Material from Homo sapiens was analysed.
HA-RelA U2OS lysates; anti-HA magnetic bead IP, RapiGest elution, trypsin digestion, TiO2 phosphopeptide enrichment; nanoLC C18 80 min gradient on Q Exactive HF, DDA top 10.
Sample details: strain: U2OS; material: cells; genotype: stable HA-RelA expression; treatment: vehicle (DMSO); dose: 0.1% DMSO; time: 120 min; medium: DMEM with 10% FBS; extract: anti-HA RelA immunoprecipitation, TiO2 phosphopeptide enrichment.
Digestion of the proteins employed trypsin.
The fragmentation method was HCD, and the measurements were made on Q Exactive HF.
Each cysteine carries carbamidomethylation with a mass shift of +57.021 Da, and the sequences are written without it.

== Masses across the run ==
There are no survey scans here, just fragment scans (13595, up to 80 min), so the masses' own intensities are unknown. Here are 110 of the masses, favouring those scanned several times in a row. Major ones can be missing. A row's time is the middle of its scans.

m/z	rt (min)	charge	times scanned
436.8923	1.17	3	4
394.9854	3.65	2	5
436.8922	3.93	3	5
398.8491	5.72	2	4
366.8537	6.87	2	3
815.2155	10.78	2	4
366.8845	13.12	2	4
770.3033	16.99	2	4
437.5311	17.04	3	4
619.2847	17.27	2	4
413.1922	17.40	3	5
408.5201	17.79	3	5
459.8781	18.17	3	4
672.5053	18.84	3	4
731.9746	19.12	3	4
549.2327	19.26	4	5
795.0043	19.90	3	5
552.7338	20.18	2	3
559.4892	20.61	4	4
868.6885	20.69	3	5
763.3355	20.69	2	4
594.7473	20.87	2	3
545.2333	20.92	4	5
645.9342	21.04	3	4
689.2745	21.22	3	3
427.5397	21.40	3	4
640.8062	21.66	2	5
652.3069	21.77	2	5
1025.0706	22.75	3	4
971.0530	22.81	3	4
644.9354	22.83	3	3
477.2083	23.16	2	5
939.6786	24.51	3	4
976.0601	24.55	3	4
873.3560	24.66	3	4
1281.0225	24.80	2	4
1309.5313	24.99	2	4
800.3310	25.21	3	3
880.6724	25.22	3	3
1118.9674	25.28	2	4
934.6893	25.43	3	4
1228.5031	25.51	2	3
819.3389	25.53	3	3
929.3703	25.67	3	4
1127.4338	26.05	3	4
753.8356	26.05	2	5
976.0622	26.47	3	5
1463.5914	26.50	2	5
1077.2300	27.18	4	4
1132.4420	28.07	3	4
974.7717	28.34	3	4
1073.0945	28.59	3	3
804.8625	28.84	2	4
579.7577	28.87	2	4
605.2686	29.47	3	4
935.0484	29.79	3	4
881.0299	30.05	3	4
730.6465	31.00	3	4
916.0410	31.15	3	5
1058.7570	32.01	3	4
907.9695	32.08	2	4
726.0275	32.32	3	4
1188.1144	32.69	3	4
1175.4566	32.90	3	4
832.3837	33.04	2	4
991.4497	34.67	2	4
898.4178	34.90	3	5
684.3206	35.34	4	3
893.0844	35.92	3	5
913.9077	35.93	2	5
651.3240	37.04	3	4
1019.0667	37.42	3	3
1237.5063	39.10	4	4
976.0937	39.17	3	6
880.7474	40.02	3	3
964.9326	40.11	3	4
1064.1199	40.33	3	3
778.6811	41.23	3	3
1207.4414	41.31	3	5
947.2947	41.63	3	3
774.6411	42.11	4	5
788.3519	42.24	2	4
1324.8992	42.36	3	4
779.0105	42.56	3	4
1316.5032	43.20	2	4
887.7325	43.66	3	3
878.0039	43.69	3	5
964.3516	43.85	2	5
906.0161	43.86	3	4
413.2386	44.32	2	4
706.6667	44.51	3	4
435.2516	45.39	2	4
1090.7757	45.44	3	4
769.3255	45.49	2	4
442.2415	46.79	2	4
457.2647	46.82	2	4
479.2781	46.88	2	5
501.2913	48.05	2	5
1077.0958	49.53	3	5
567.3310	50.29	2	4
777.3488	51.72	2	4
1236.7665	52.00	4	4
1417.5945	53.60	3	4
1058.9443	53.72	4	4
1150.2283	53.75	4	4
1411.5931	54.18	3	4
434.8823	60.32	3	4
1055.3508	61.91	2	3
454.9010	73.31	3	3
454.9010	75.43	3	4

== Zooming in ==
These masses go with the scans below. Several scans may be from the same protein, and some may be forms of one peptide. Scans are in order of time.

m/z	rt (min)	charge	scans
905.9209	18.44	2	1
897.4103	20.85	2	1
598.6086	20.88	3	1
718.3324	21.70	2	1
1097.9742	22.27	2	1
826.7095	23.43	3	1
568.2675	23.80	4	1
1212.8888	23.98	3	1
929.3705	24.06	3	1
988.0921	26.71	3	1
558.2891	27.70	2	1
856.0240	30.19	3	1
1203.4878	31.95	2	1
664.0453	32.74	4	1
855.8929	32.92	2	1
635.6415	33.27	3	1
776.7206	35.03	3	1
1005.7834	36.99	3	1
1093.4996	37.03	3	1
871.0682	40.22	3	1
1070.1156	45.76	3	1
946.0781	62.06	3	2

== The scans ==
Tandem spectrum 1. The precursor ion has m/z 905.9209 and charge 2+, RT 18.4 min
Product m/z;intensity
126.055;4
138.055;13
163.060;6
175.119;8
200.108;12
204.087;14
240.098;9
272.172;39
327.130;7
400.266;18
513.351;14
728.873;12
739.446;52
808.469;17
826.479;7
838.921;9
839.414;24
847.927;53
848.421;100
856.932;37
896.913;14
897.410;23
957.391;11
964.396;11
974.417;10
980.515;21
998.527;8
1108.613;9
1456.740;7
Best hit: QQSSSSKGDS[Phospho]PELKPR, fairly confident, 90%; or QQSSSS[Phospho]KGDSPELKPR, doubtful, 5%
Source protein: Disabled homolog 2-interacting protein (DAB2IP, Q5VWQ8)
Ion assignments, assuming the first: y6 at 739.446, y2 at 272.172, prec-98^2+ at 856.932, prec-17^2+ at 897.410, y9-98 at 980.515, y3 at 400.266, y7-98 at 808.469, y4 at 513.351, prec-18^2+ at 896.913, y14-98^2+ at 728.873, b10-98 at 974.417, b2-17 at 240.098, y10-98 at 1108.613, y1 at 175.119, b3-17 at 327.130, y14-98 at 1456.740

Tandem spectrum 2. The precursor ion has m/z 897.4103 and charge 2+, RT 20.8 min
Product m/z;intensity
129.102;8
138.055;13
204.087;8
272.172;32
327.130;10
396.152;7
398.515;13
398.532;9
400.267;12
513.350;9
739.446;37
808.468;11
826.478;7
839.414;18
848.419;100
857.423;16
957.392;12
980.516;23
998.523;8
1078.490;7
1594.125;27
Relative to scan 1, this peptide measures about 17.02 Da lighter. Recurring here: scan 1's y2, y3, y4 and y6.
Best hit: [Gln->pyro-Glu]-QQSSSSKGDS[Phospho]PELKPR, leaning, 65%; or [Gln->pyro-Glu]-QQSS[Phospho]SSKGDSPELKPR, doubtful, 10%; or [Gln->pyro-Glu]-QQSSSS[Phospho]KGDSPELKPR, doubtful, 5%
Source protein: Disabled homolog 2-interacting protein (DAB2IP, Q5VWQ8)
Ion assignments, assuming the first: prec-98^2+ at 848.419, y6 at 739.446, y2 at 272.172, y9-98 at 980.516, y3 at 400.267, b10-98 at 957.392, y7-98 at 808.468, b3 at 327.130, y4 at 513.350, y9 at 1078.490, b4-18 at 396.152

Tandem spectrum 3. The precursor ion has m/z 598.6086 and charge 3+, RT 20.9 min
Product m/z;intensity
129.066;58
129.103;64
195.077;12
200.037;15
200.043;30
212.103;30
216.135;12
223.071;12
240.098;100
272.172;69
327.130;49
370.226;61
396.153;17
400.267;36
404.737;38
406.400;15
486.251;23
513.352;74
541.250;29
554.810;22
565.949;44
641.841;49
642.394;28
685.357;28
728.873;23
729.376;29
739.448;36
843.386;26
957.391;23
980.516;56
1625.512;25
Relative to scan 1, this peptide measures about 17.02 Da lighter. The peaks in common include scan 1's y2, y3, y4 and y6.
Best hit: [Gln->pyro-Glu]-QQSSSSKGDS[Phospho]PELKPR, confident, 99%
Source protein: Disabled homolog 2-interacting protein (DAB2IP, Q5VWQ8)
Ion assignments: b2 at 240.098, y4 at 513.352, y2 at 272.172, y6^2+ at 370.226, y9-98 at 980.516, b3 at 327.130, y12-98^2+ at 641.841, prec-98^3+ at 565.949, y7-98^2+ at 404.737, y3 at 400.267, y6 at 739.448, a2 at 212.103, y14-98^2+ iso1 at 729.376, y5 at 642.394, y13-98^2+ at 685.357, b10-98 at 957.391, y14-98^2+ at 728.873, y10-98^2+ at 554.810, b4-18 at 396.153, int SK at 216.135, b2-17 at 223.071

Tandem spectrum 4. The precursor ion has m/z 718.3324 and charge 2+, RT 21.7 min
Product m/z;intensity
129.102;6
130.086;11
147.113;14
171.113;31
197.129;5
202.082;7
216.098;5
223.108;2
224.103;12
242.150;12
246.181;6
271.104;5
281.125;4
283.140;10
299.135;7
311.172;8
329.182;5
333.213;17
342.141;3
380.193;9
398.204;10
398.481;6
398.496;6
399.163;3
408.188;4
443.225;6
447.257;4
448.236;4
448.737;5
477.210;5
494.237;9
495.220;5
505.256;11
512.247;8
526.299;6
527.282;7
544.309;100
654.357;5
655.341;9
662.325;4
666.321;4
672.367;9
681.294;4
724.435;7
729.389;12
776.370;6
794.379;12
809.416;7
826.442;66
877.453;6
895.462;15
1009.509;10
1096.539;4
Best hit: LGASNS[Phospho]PGQPNSVK, confident, 99%
Source protein: RNA-binding protein 25 (RBM25, P49756)
Ion assignments: y5 at 544.309, y8 at 826.442, b2 at 171.113, y3 at 333.213, y9-98 at 895.462, y1 at 147.113, b3 at 242.150, y7 at 729.389, b9-98 at 794.379, y1-17 at 130.086, y10-98^2+ at 505.256, int PNSV at 398.204, int PGQ at 283.140, y10-98 at 1009.509, y6 at 672.367, int PGQP at 380.193, y6-17 at 655.341, int PGQPN at 494.237, b6-98 at 512.247, b4-18 at 311.172, y5-17 at 527.282, y8-17 at 809.416, int PNS at 299.135, int SN at 202.082, y1-18 at 129.102, b5 at 443.225, y2 at 246.181, y5-18 at 526.299, int GAS at 216.098, y6-18 at 654.357, y9-98^2+ iso1 at 448.737, b4 at 329.182, int PNS-18 at 281.125, y4 at 447.257, y9-98^2+ at 448.236, b8-98 at 666.321, y11-98 at 1096.539

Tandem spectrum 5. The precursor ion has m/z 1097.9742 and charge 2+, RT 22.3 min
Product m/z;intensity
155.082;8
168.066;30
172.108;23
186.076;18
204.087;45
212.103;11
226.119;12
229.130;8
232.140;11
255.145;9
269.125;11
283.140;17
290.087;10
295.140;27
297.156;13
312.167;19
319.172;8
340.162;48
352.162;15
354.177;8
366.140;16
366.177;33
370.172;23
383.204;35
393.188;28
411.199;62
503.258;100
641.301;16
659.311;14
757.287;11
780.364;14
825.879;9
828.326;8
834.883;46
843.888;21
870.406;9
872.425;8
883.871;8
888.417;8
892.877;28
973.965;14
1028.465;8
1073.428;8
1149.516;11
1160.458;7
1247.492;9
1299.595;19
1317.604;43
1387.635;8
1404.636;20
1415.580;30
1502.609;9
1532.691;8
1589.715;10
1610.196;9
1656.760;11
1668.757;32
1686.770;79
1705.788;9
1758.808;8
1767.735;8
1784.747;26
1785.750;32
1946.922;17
Best hit: GGPGAAPGGASPASSSSAASS[Phospho]PSSGR, fairly confident, 90%; or GGPGAAPGGASPASSSSAAS[Phospho]SPSSGR, doubtful, 10%
Source protein: Krueppel-like factor 16 (KLF16, Q9BXK1)
Ion assignments, assuming the first: y5 at 503.258, y20-98 at 1686.770, b6 at 411.199, b5 at 340.162, y15-98 at 1317.604, a6 at 383.204, y20 iso1 at 1785.750, y15 at 1415.580, b6-18 at 393.188, y20^2+ at 892.877, y20 at 1784.747, int PGGAS at 370.172, y20-98^2+ at 843.888, y16-98 at 1404.636, a5 at 312.167, int GPGA at 283.140, y7-98 at 659.311, b11 at 780.364, int PGAA at 297.156, int PGA at 226.119, y13-98 at 1149.516, y7 at 757.287, b4 at 269.125, b3 at 212.103, y2 at 232.140, y19-98 at 1589.715, y16 at 1502.609, y13 at 1247.492, y20-18^2+ at 883.871, y8 at 828.326, y11 at 1073.428, y3 at 319.172, y10-98 at 888.417, int GP at 155.082, y18-98 at 1532.691, y12 at 1160.458

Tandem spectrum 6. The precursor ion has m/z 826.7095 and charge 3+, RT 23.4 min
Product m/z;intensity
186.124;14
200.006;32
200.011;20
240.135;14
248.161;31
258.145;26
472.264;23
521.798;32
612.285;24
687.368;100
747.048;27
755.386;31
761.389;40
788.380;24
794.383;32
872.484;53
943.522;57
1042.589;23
Best hit: KES[Phospho]KEEETS[Phospho]IDVAGKPNEVTK, tentative, 50%; or KESKEEET[Phospho]S[Phospho]IDVAGKPNEVTK, doubtful, 20%; or KES[Phospho]KEEET[Phospho]SIDVAGKPNEVTK, doubtful, 20%
Source protein: Monocarboxylate transporter 1 (SLC16A1, P53985)
Ion assignments, assuming the first: y6 at 687.368, y9 at 943.522, y8 at 872.484, y10^2+ at 521.798, y2 at 248.161, b2 at 258.145, y10 at 1042.589, y9^2+ at 472.264, b2-18 at 240.135, int GK at 186.124

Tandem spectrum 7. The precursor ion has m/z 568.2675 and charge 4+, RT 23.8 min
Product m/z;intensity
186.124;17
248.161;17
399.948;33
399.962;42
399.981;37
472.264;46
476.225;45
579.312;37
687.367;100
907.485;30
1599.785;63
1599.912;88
Best hit: ES[Phospho]KEEETSIDVAGKPNEVTK, doubtful, 25%; or ESKEEETS[Phospho]IDVAGKPNEVTK, doubtful, 20%; or ESKEEET[Phospho]SIDVAGKPNEVTK, doubtful, 15%
Source protein: Monocarboxylate transporter 1 (SLC16A1, P53985), if the peptide is right
Ion assignments, assuming the first: y6 at 687.367, y9^2+ at 472.264, y11^2+ at 579.312, y2 at 248.161

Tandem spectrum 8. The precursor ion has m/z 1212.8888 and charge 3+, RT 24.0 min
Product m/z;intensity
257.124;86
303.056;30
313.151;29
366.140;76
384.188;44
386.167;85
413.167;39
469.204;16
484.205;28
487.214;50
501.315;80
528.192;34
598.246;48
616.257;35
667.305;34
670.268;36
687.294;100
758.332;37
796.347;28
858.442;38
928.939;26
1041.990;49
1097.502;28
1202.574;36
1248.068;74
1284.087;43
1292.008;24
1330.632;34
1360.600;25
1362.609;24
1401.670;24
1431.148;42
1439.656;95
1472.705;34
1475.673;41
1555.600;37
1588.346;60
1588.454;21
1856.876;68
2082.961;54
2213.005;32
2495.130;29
Best hit: no peptide assigned

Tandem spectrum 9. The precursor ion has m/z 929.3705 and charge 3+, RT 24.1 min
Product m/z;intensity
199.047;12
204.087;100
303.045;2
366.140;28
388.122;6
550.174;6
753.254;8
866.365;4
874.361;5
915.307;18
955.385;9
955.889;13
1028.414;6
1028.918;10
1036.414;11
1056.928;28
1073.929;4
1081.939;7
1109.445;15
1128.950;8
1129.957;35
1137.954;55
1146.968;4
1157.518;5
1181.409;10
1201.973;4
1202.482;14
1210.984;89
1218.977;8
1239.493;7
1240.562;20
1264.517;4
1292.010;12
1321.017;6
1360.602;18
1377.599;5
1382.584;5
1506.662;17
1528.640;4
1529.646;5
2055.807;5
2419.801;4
Best hit: unassigned

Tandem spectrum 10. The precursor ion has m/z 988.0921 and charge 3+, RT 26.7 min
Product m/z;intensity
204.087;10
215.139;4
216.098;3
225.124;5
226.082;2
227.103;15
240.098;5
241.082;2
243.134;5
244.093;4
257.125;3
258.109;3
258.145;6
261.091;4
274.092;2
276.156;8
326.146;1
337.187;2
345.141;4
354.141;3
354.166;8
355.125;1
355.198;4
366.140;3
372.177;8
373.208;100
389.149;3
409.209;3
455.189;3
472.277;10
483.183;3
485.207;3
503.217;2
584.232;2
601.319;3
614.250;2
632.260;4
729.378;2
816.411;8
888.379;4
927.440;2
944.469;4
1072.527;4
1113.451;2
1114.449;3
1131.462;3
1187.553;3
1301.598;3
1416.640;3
Best hit: ELEMEQQNEASEENNDQQSQEVPEK, confident, 99%
Source protein: Histone-lysine N-methyltransferase SETD5 (SETD5, Q9C0A6)
Ion assignments: y3 at 373.208, int PE at 227.103, y4 at 472.277, y2 at 276.156, y7 at 816.411, b3-18 at 354.166, b3 at 372.177, y2-18 at 258.145, int EQ-18 at 240.098, b2-18 at 225.124, b2 at 243.134, int EM at 261.091, a2 at 215.139, b5 at 632.260, int SQE at 345.141, y3-18 at 355.198, y8 at 944.469, b7 at 888.379, y9 at 1072.527, int NE at 244.093, int QQ at 257.125, int QS at 216.098, y10 at 1187.553, b4-18 at 485.207, b9 at 1131.462, int EQ at 258.109, y5 at 601.319, y11 at 1301.598, int MEQ at 389.149, b9-18 iso1 at 1114.449, b5-18 at 614.250, b9-18 at 1113.451, y6 at 729.378, b4 at 503.217, int NE-18 at 226.082, y8-17 at 927.440

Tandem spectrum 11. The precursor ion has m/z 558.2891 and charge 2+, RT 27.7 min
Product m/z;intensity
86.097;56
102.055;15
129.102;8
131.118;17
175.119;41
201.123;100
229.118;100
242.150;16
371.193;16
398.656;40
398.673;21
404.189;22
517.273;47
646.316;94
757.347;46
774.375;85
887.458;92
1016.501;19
Best hit: VELQELNDR, confident, 99%
Source protein: Vimentin (VIM, P08670) (or a close relative)
Ion assignments: a2 at 201.123, b2 at 229.118, y5 at 646.316, y7 at 887.458, y6 at 774.375, immonium L/I at 86.097, y4 at 517.273, y6-17 at 757.347, y1 at 175.119, y3 at 404.189, y8 at 1016.501, int LQ at 242.150, int ELQ at 371.193, immonium E at 102.055

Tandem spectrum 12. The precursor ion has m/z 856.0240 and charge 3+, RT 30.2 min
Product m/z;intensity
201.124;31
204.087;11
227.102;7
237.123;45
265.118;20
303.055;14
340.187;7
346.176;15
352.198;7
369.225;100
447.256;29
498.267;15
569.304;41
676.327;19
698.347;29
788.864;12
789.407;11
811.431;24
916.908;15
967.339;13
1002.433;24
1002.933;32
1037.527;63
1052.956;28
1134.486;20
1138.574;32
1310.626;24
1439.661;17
Best hit: VTYTGDGS[Phospho]EHEGDTPELEAEPPR, confident, 98%
Source protein: Zinc finger protein 641 (ZNF641, Q96N77)
Ion assignments: y3 at 369.225, y9 at 1037.527, int TY-28 at 237.123, y5 at 569.304, y19-98^2+ iso1 at 1002.933, y10 at 1138.574, b2 at 201.124, y6 at 698.347, y20-98^2+ at 1052.956, y12 at 1310.626, y7 at 811.431, y19-98^2+ at 1002.433, int TY at 265.118, y21-98^2+ at 1134.486, y13 at 1439.661, b3-18 at 346.176, y4 at 498.267, y14^2+ at 788.864, int PEL at 340.187, y3-17 at 352.198, int PE at 227.102

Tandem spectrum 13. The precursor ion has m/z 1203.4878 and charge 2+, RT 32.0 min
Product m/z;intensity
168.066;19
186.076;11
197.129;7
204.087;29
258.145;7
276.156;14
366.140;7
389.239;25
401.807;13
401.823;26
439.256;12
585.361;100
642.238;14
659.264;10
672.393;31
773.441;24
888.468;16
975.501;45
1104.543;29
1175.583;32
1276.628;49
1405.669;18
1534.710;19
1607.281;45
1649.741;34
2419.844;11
Best hit: SSSNDS[Phospho]VDEETAESDTSPVLEK, doubtful, 30%; or SS[Phospho]SNDSVDEETAESDTSPVLEK, doubtful, 30%; or SSS[Phospho]NDSVDEETAESDTSPVLEK, doubtful, 30%; or S[Phospho]SSNDSVDEETAESDTSPVLEK, doubtful, 5%
Source protein: Protein SCAF11 (SCAF11, Q99590)
Ion assignments, assuming the first: y5 at 585.361, y12 at 1276.628, y9 at 975.501, y15 at 1649.741, y11 at 1175.583, y6 at 672.393, y10 at 1104.543, y3 at 389.239, y7 at 773.441, y14 at 1534.710, y13 at 1405.669, y8 at 888.468, y2 at 276.156, int PVLE at 439.256, b7-98 at 659.264, y2-18 at 258.145, int PV at 197.129

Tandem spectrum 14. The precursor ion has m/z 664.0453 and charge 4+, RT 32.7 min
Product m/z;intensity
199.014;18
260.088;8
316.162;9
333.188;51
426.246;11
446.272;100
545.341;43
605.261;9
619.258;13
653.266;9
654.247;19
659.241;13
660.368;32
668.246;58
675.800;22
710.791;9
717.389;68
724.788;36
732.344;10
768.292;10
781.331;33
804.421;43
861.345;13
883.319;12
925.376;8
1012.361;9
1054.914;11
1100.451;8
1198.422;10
Best hit: TRS[Phospho]VEDDEEGHLICQSGDVLSAR, fairly confident, 95%
Source protein: Dual specificity protein kinase CLK1 (CLK1, P49759)
Ion assignments: y4 at 446.272, y7 at 717.389, b11^2+ at 668.246, y3 at 333.188, y8 at 804.421, y5 at 545.341, b12^2+ at 724.788, b13^2+ at 781.331, y6 at 660.368, b12-98^2+ at 675.800, b11-98^2+ at 619.258, b11-18^2+ at 659.241, b14^2+ at 861.345, b7 at 883.319, b18^2+ at 1054.914, b4-98 at 426.246, b13-98^2+ at 732.344, b6 at 768.292, b10 at 1198.422, b5 at 653.266, y3-17 at 316.162, b8 at 1012.361, b10-98 at 1100.451, b15^2+ at 925.376, int SGD at 260.088

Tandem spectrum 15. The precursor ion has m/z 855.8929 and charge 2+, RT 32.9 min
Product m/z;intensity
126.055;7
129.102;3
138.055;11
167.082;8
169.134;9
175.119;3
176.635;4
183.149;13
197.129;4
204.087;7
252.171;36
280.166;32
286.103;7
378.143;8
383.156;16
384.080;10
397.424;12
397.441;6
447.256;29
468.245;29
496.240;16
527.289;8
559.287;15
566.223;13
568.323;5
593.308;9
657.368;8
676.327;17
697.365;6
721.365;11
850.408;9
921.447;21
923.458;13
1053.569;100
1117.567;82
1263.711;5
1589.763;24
Best hit: SES[Phospho]PIPVAEQGTLM[Oxidation]R, leaning, 70%; or S[Phospho]ESPIPVAEQGTLM[Oxidation]R, doubtful, 30%
Source protein: Zinc finger BED domain-containing protein 6 (ZBED6, P86452)
Ion assignments, assuming the first: y10-64 at 1053.569, y10 at 1117.567, y8 at 921.447, b4-98 at 383.156, b5-98 at 496.240, y10^2+ at 559.287, y6 at 721.365, b3 at 384.080, y5 at 593.308, y7 at 850.408, y10-64^2+ at 527.289, int S[Phospho]PI at 378.143, y6-64 at 657.368, b3-98 at 286.103, y12-64 at 1263.711, y1 at 175.119

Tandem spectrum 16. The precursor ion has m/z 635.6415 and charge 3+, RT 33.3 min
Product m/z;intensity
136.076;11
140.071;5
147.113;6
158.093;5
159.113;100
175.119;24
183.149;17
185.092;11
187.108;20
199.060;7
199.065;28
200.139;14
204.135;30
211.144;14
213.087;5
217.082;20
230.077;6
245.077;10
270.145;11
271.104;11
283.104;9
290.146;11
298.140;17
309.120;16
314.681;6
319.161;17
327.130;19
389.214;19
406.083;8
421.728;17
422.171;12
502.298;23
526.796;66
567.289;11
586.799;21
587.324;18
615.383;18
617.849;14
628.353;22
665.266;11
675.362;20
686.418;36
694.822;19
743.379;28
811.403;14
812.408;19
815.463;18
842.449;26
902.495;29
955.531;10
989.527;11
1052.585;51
Best hit: ETNLDS[Phospho]LPLVDTHSKR, confident, 99%
Source protein: Vimentin (VIM, P08670)
Ion assignments: y9^2+ at 526.796, y9 at 1052.585, y6 at 743.379, y7 at 842.449, y1 at 175.119, y5 at 628.353, y12-98^2+ at 675.362, b3-18 at 327.130, y7^2+ at 421.728, y11-98^2+ at 617.849, y8 at 955.531, y5^2+ at 314.681, b2-18 at 213.087, y1-17 at 158.093

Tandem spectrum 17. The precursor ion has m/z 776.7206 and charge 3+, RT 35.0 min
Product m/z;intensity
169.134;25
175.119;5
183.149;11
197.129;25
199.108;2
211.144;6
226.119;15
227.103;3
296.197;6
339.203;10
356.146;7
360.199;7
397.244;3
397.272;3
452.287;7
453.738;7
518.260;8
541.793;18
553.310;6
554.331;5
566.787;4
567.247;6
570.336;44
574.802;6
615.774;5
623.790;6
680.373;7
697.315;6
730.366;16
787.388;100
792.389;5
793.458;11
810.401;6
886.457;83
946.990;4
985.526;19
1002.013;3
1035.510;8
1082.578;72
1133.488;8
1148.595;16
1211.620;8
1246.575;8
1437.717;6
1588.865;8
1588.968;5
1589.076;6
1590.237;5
Best hit: LPQLSKGS[Phospho]PEEPVVGCPLGQR, fairly confident, 85%; or LPQLS[Phospho]KGSPEEPVVGCPLGQR, doubtful, 15%
Source protein: PWWP domain-containing DNA repair factor 3A (PWWP3A, Q2TAK8)
Ion assignments, assuming the first: y7 at 787.388, y8 at 886.457, y10 at 1082.578, y5 at 570.336, int PV-28 at 169.134, int PV at 197.129, y9 at 985.526, y10^2+ at 541.793, y6 at 730.366, b11-98 at 1148.595, int PQ at 226.119, b8-98 at 793.458, a2 at 183.149, b3 at 339.203, y11 at 1211.620, b11 at 1246.575, y3 at 360.199, b4 at 452.287, int PEE at 356.146, y5-17 at 553.310, y13 at 1437.717, b2 at 211.144, int PVV at 296.197, b11-98^2+ at 574.802, b11^2+ at 623.790, y1 at 175.119, int PQLSK at 554.331, int PE at 227.103, int PE-28 at 199.108

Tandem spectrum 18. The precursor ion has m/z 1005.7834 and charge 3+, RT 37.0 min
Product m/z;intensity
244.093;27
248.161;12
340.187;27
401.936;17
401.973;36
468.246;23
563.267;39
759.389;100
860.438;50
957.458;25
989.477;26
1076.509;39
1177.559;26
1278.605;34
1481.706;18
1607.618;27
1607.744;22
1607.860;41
Best hit: DQPLEQS[Phospho]NSDVEITTTTSETPVGEETK, tentative, 40%; or DQPLEQSNS[Phospho]DVEITTTTSETPVGEETK, doubtful, 35%; or DQPLEQSNSDVEIT[Phospho]TTTSETPVGEETK, doubtful, 10%
Source protein: Histone-lysine N-methyltransferase SETD5 (SETD5, Q9C0A6)
Ion assignments, assuming the first: y7 at 759.389, y8 at 860.438, y10 at 1076.509, y5 at 563.267, y12 at 1278.605, int PLE at 340.187, b2 at 244.093, y9 at 989.477, y11 at 1177.559, int QPLE at 468.246, y2 at 248.161

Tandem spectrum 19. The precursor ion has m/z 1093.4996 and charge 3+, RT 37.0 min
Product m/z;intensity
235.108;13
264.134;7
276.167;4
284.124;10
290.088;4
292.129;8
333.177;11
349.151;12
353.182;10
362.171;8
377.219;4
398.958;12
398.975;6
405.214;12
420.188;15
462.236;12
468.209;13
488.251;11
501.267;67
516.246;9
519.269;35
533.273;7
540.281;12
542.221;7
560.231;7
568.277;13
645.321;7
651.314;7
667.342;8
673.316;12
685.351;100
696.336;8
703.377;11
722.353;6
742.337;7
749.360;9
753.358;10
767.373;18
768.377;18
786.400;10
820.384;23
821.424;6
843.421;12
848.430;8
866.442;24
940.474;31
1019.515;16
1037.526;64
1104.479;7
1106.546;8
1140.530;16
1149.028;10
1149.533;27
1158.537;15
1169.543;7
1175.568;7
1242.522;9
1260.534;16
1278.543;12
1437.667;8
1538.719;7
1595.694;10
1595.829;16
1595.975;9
Best hit: AYLGYQAVPSGSSGSLSTSSSSS[Phospho]PPGTPSPADAK, tentative, 55%; or AYLGYQAVPSGSSGSLSTSSS[Phospho]SSPPGTPSPADAK, doubtful, 5%; or AYLGYQAVPSGSSGSLSTSS[Phospho]SSSPPGTPSPADAK, doubtful, 5%
Source protein: CCAAT/enhancer-binding protein beta (CEBPB, P17676), if the peptide is right
Ion assignments, assuming the first: y7 at 685.351, y5 at 501.267, y11 at 1037.526, y11^2+ at 519.269, y10 at 940.474, b8 at 866.442, b7 iso1 at 768.377, b7 at 767.373, y11-18 at 1019.515, int GYQA at 420.188, int PSPAD at 468.209, b2 at 235.108, b5 at 568.277, a5 at 540.281, y9 at 843.421, int LGYQ at 462.236, int GYQ at 349.151, b4 at 405.214, y3 at 333.177, int PAD at 284.124, y8 at 786.400, int PPGT at 353.182, b7-18 at 749.360, y12-98 at 1106.546, b6 at 696.336, y7-18 at 667.342, int YQ at 292.129, b8-18 at 848.430, int YQ-28 at 264.134, a4 at 377.219

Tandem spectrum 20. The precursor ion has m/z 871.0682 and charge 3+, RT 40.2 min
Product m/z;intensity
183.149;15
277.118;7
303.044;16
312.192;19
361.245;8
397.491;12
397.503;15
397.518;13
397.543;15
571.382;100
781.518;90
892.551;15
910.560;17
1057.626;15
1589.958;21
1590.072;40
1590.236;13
Best hit: T[Phospho]PESVHASDSSSDSSFEPIPLTIK, doubtful, 20%; or TPESVHAS[Phospho]DSSSDSSFEPIPLTIK, doubtful, 5%; or TPESVHASDS[Phospho]SSDSSFEPIPLTIK, doubtful, 5%; or TPESVHASDSS[Phospho]SDSSFEPIPLTIK, doubtful, 5%
Source protein: TATA box-binding protein-associated factor RNA polymerase I subunit D (TAF1D, Q9H5J8), if the peptide is right
Ion assignments, assuming the first: y5 at 571.382, y7 at 781.518, int PLT at 312.192, y8 at 910.560, y8-18 at 892.551, y9 at 1057.626, y3 at 361.245, int FE at 277.118

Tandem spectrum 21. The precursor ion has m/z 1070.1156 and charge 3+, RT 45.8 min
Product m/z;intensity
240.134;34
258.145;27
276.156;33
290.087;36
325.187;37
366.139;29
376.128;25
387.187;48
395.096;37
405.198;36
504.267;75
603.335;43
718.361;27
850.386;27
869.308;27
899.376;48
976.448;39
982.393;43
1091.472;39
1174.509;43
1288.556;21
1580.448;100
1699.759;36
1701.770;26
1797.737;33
Best hit: CNTFSDSGILGCVPINSNT[Phospho]DEEDVVEEK, leaning, 70%; or CNTFSDSGILGCVPINS[Phospho]NTDEEDVVEEK, doubtful, 20%
Source protein: Zinc finger BED domain-containing protein 6 (ZBED6, P86452)
Ion assignments, assuming the first: y4 at 504.267, y15^2+ at 899.376, y3-18 at 387.187, y5 at 603.335, b9 at 982.393, y10-98 at 1174.509, y9 at 1091.472, y8 at 976.448, int PIN at 325.187, y15-98 at 1699.759, y3 at 405.198, y15 at 1797.737, y2 at 276.156, y2-18 at 258.145, y6 at 718.361, y15-98^2+ at 850.386, b8 at 869.308, b3 at 376.128, y11-98 at 1288.556

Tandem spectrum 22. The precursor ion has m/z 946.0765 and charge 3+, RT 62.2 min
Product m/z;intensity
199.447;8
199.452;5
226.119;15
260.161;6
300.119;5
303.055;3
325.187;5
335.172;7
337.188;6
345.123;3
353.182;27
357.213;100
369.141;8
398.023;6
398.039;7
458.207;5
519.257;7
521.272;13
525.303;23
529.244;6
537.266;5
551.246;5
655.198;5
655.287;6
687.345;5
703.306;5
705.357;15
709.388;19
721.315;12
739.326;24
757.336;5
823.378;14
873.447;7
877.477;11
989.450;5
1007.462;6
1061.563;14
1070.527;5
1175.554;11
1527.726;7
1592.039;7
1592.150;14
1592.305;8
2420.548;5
Best hit: STS[Phospho]PSDSLPCSLAGS[Phospho]PAPSPAPSPAPAGL, tentative, 45%; or STSPS[Phospho]DSLPCSLAGS[Phospho]PAPSPAPSPAPAGL, doubtful, 10%; or STS[Phospho]PSDSLPCS[Phospho]LAGSPAPSPAPSPAPAGL, doubtful, 10%; or S[Phospho]TSPSDSLPCSLAGS[Phospho]PAPSPAPSPAPAGL, doubtful, 10%
Source protein: Krueppel-like factor 16 (KLF16, Q9BXK1), if the peptide is right
Ion assignments, assuming the first: y4 at 357.213, int PAPS at 353.182, y6 at 525.303, y8 at 709.388, int PAG at 226.119, y12 at 1061.563, int PAPSPA at 521.272, y10 at 877.477, y3 at 260.161, int PAPA at 337.188, int PCSLA at 529.244, int SLPC at 458.207, b8-98 at 757.336, b6 at 655.198, int PSPAPS at 537.266, int PSD at 300.119, int PCS at 345.123

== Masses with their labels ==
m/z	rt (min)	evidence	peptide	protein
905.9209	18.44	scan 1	QQSSSSKGDS[Phospho]PELKPR (site uncertain)	DAB2IP
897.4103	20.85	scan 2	[Gln->pyro-Glu]-QQSSSSKGDS[Phospho]PELKPR (site uncertain)	DAB2IP
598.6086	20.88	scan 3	[Gln->pyro-Glu]-QQSSSSKGDS[Phospho]PELKPR	DAB2IP
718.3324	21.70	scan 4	LGASNS[Phospho]PGQPNSVK	RBM25
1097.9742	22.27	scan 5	GGPGAAPGGASPASSSSAASS[Phospho]PSSGR (site uncertain)	KLF16
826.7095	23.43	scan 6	KES[Phospho]KEEETS[Phospho]IDVAGKPNEVTK (site uncertain)	SLC16A1
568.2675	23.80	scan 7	ES[Phospho]KEEETSIDVAGKPNEVTK (only a guess)	SLC16A1, if the peptide is right
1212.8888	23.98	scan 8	unknown	-
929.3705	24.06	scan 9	unknown	-
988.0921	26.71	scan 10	ELEMEQQNEASEENNDQQSQEVPEK	SETD5
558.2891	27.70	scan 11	VELQELNDR	VIM (or a close relative)
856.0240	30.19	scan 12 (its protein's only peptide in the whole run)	VTYTGDGS[Phospho]EHEGDTPELEAEPPR	ZNF641 (rests on one peptide)
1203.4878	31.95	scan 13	SSSNDS[Phospho]VDEETAESDTSPVLEK (site uncertain)	SCAF11
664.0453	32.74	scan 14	TRS[Phospho]VEDDEEGHLICQSGDVLSAR	CLK1
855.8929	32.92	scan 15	SES[Phospho]PIPVAEQGTLM[Oxidation]R (site uncertain)	ZBED6
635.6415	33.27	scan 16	ETNLDS[Phospho]LPLVDTHSKR	VIM
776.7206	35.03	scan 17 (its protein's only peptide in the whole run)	LPQLSKGS[Phospho]PEEPVVGCPLGQR (site uncertain)	PWWP3A (rests on one peptide)
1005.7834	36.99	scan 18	DQPLEQS[Phospho]NSDVEITTTTSETPVGEETK (site uncertain)	SETD5
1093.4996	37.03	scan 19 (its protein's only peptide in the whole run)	AYLGYQAVPSGSSGSLSTSSSSS[Phospho]PPGTPSPADAK (uncertain)	CEBPB, if the peptide is right (rests on one peptide)
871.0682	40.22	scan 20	T[Phospho]PESVHASDSSSDSSFEPIPLTIK (only a guess)	TAF1D, if the peptide is right
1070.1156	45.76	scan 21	CNTFSDSGILGCVPINSNT[Phospho]DEEDVVEEK (site uncertain)	ZBED6
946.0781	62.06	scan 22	STS[Phospho]PSDSLPCSLAGS[Phospho]PAPSPAPSPAPAGL (only a guess)	KLF16, if the peptide is right

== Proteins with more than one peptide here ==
- Scans 10 and 18: 2 peptides of Histone-lysine N-methyltransferase SETD5 (SETD5, Q9C0A6). These scans cover residues 448-472 and 533-559 of its 1442 residues.
- Scans 11 and 16: 2 peptides of Vimentin (VIM, P08670). These scans cover residues 105-113 and 425-440 of its 466 residues. 1 of the peptides could also come from a close relative.
- Scans 15 and 21: 2 peptides of Zinc finger BED domain-containing protein 6 (ZBED6, P86452). These scans cover residues 19-46 and 379-393 of its 979 residues.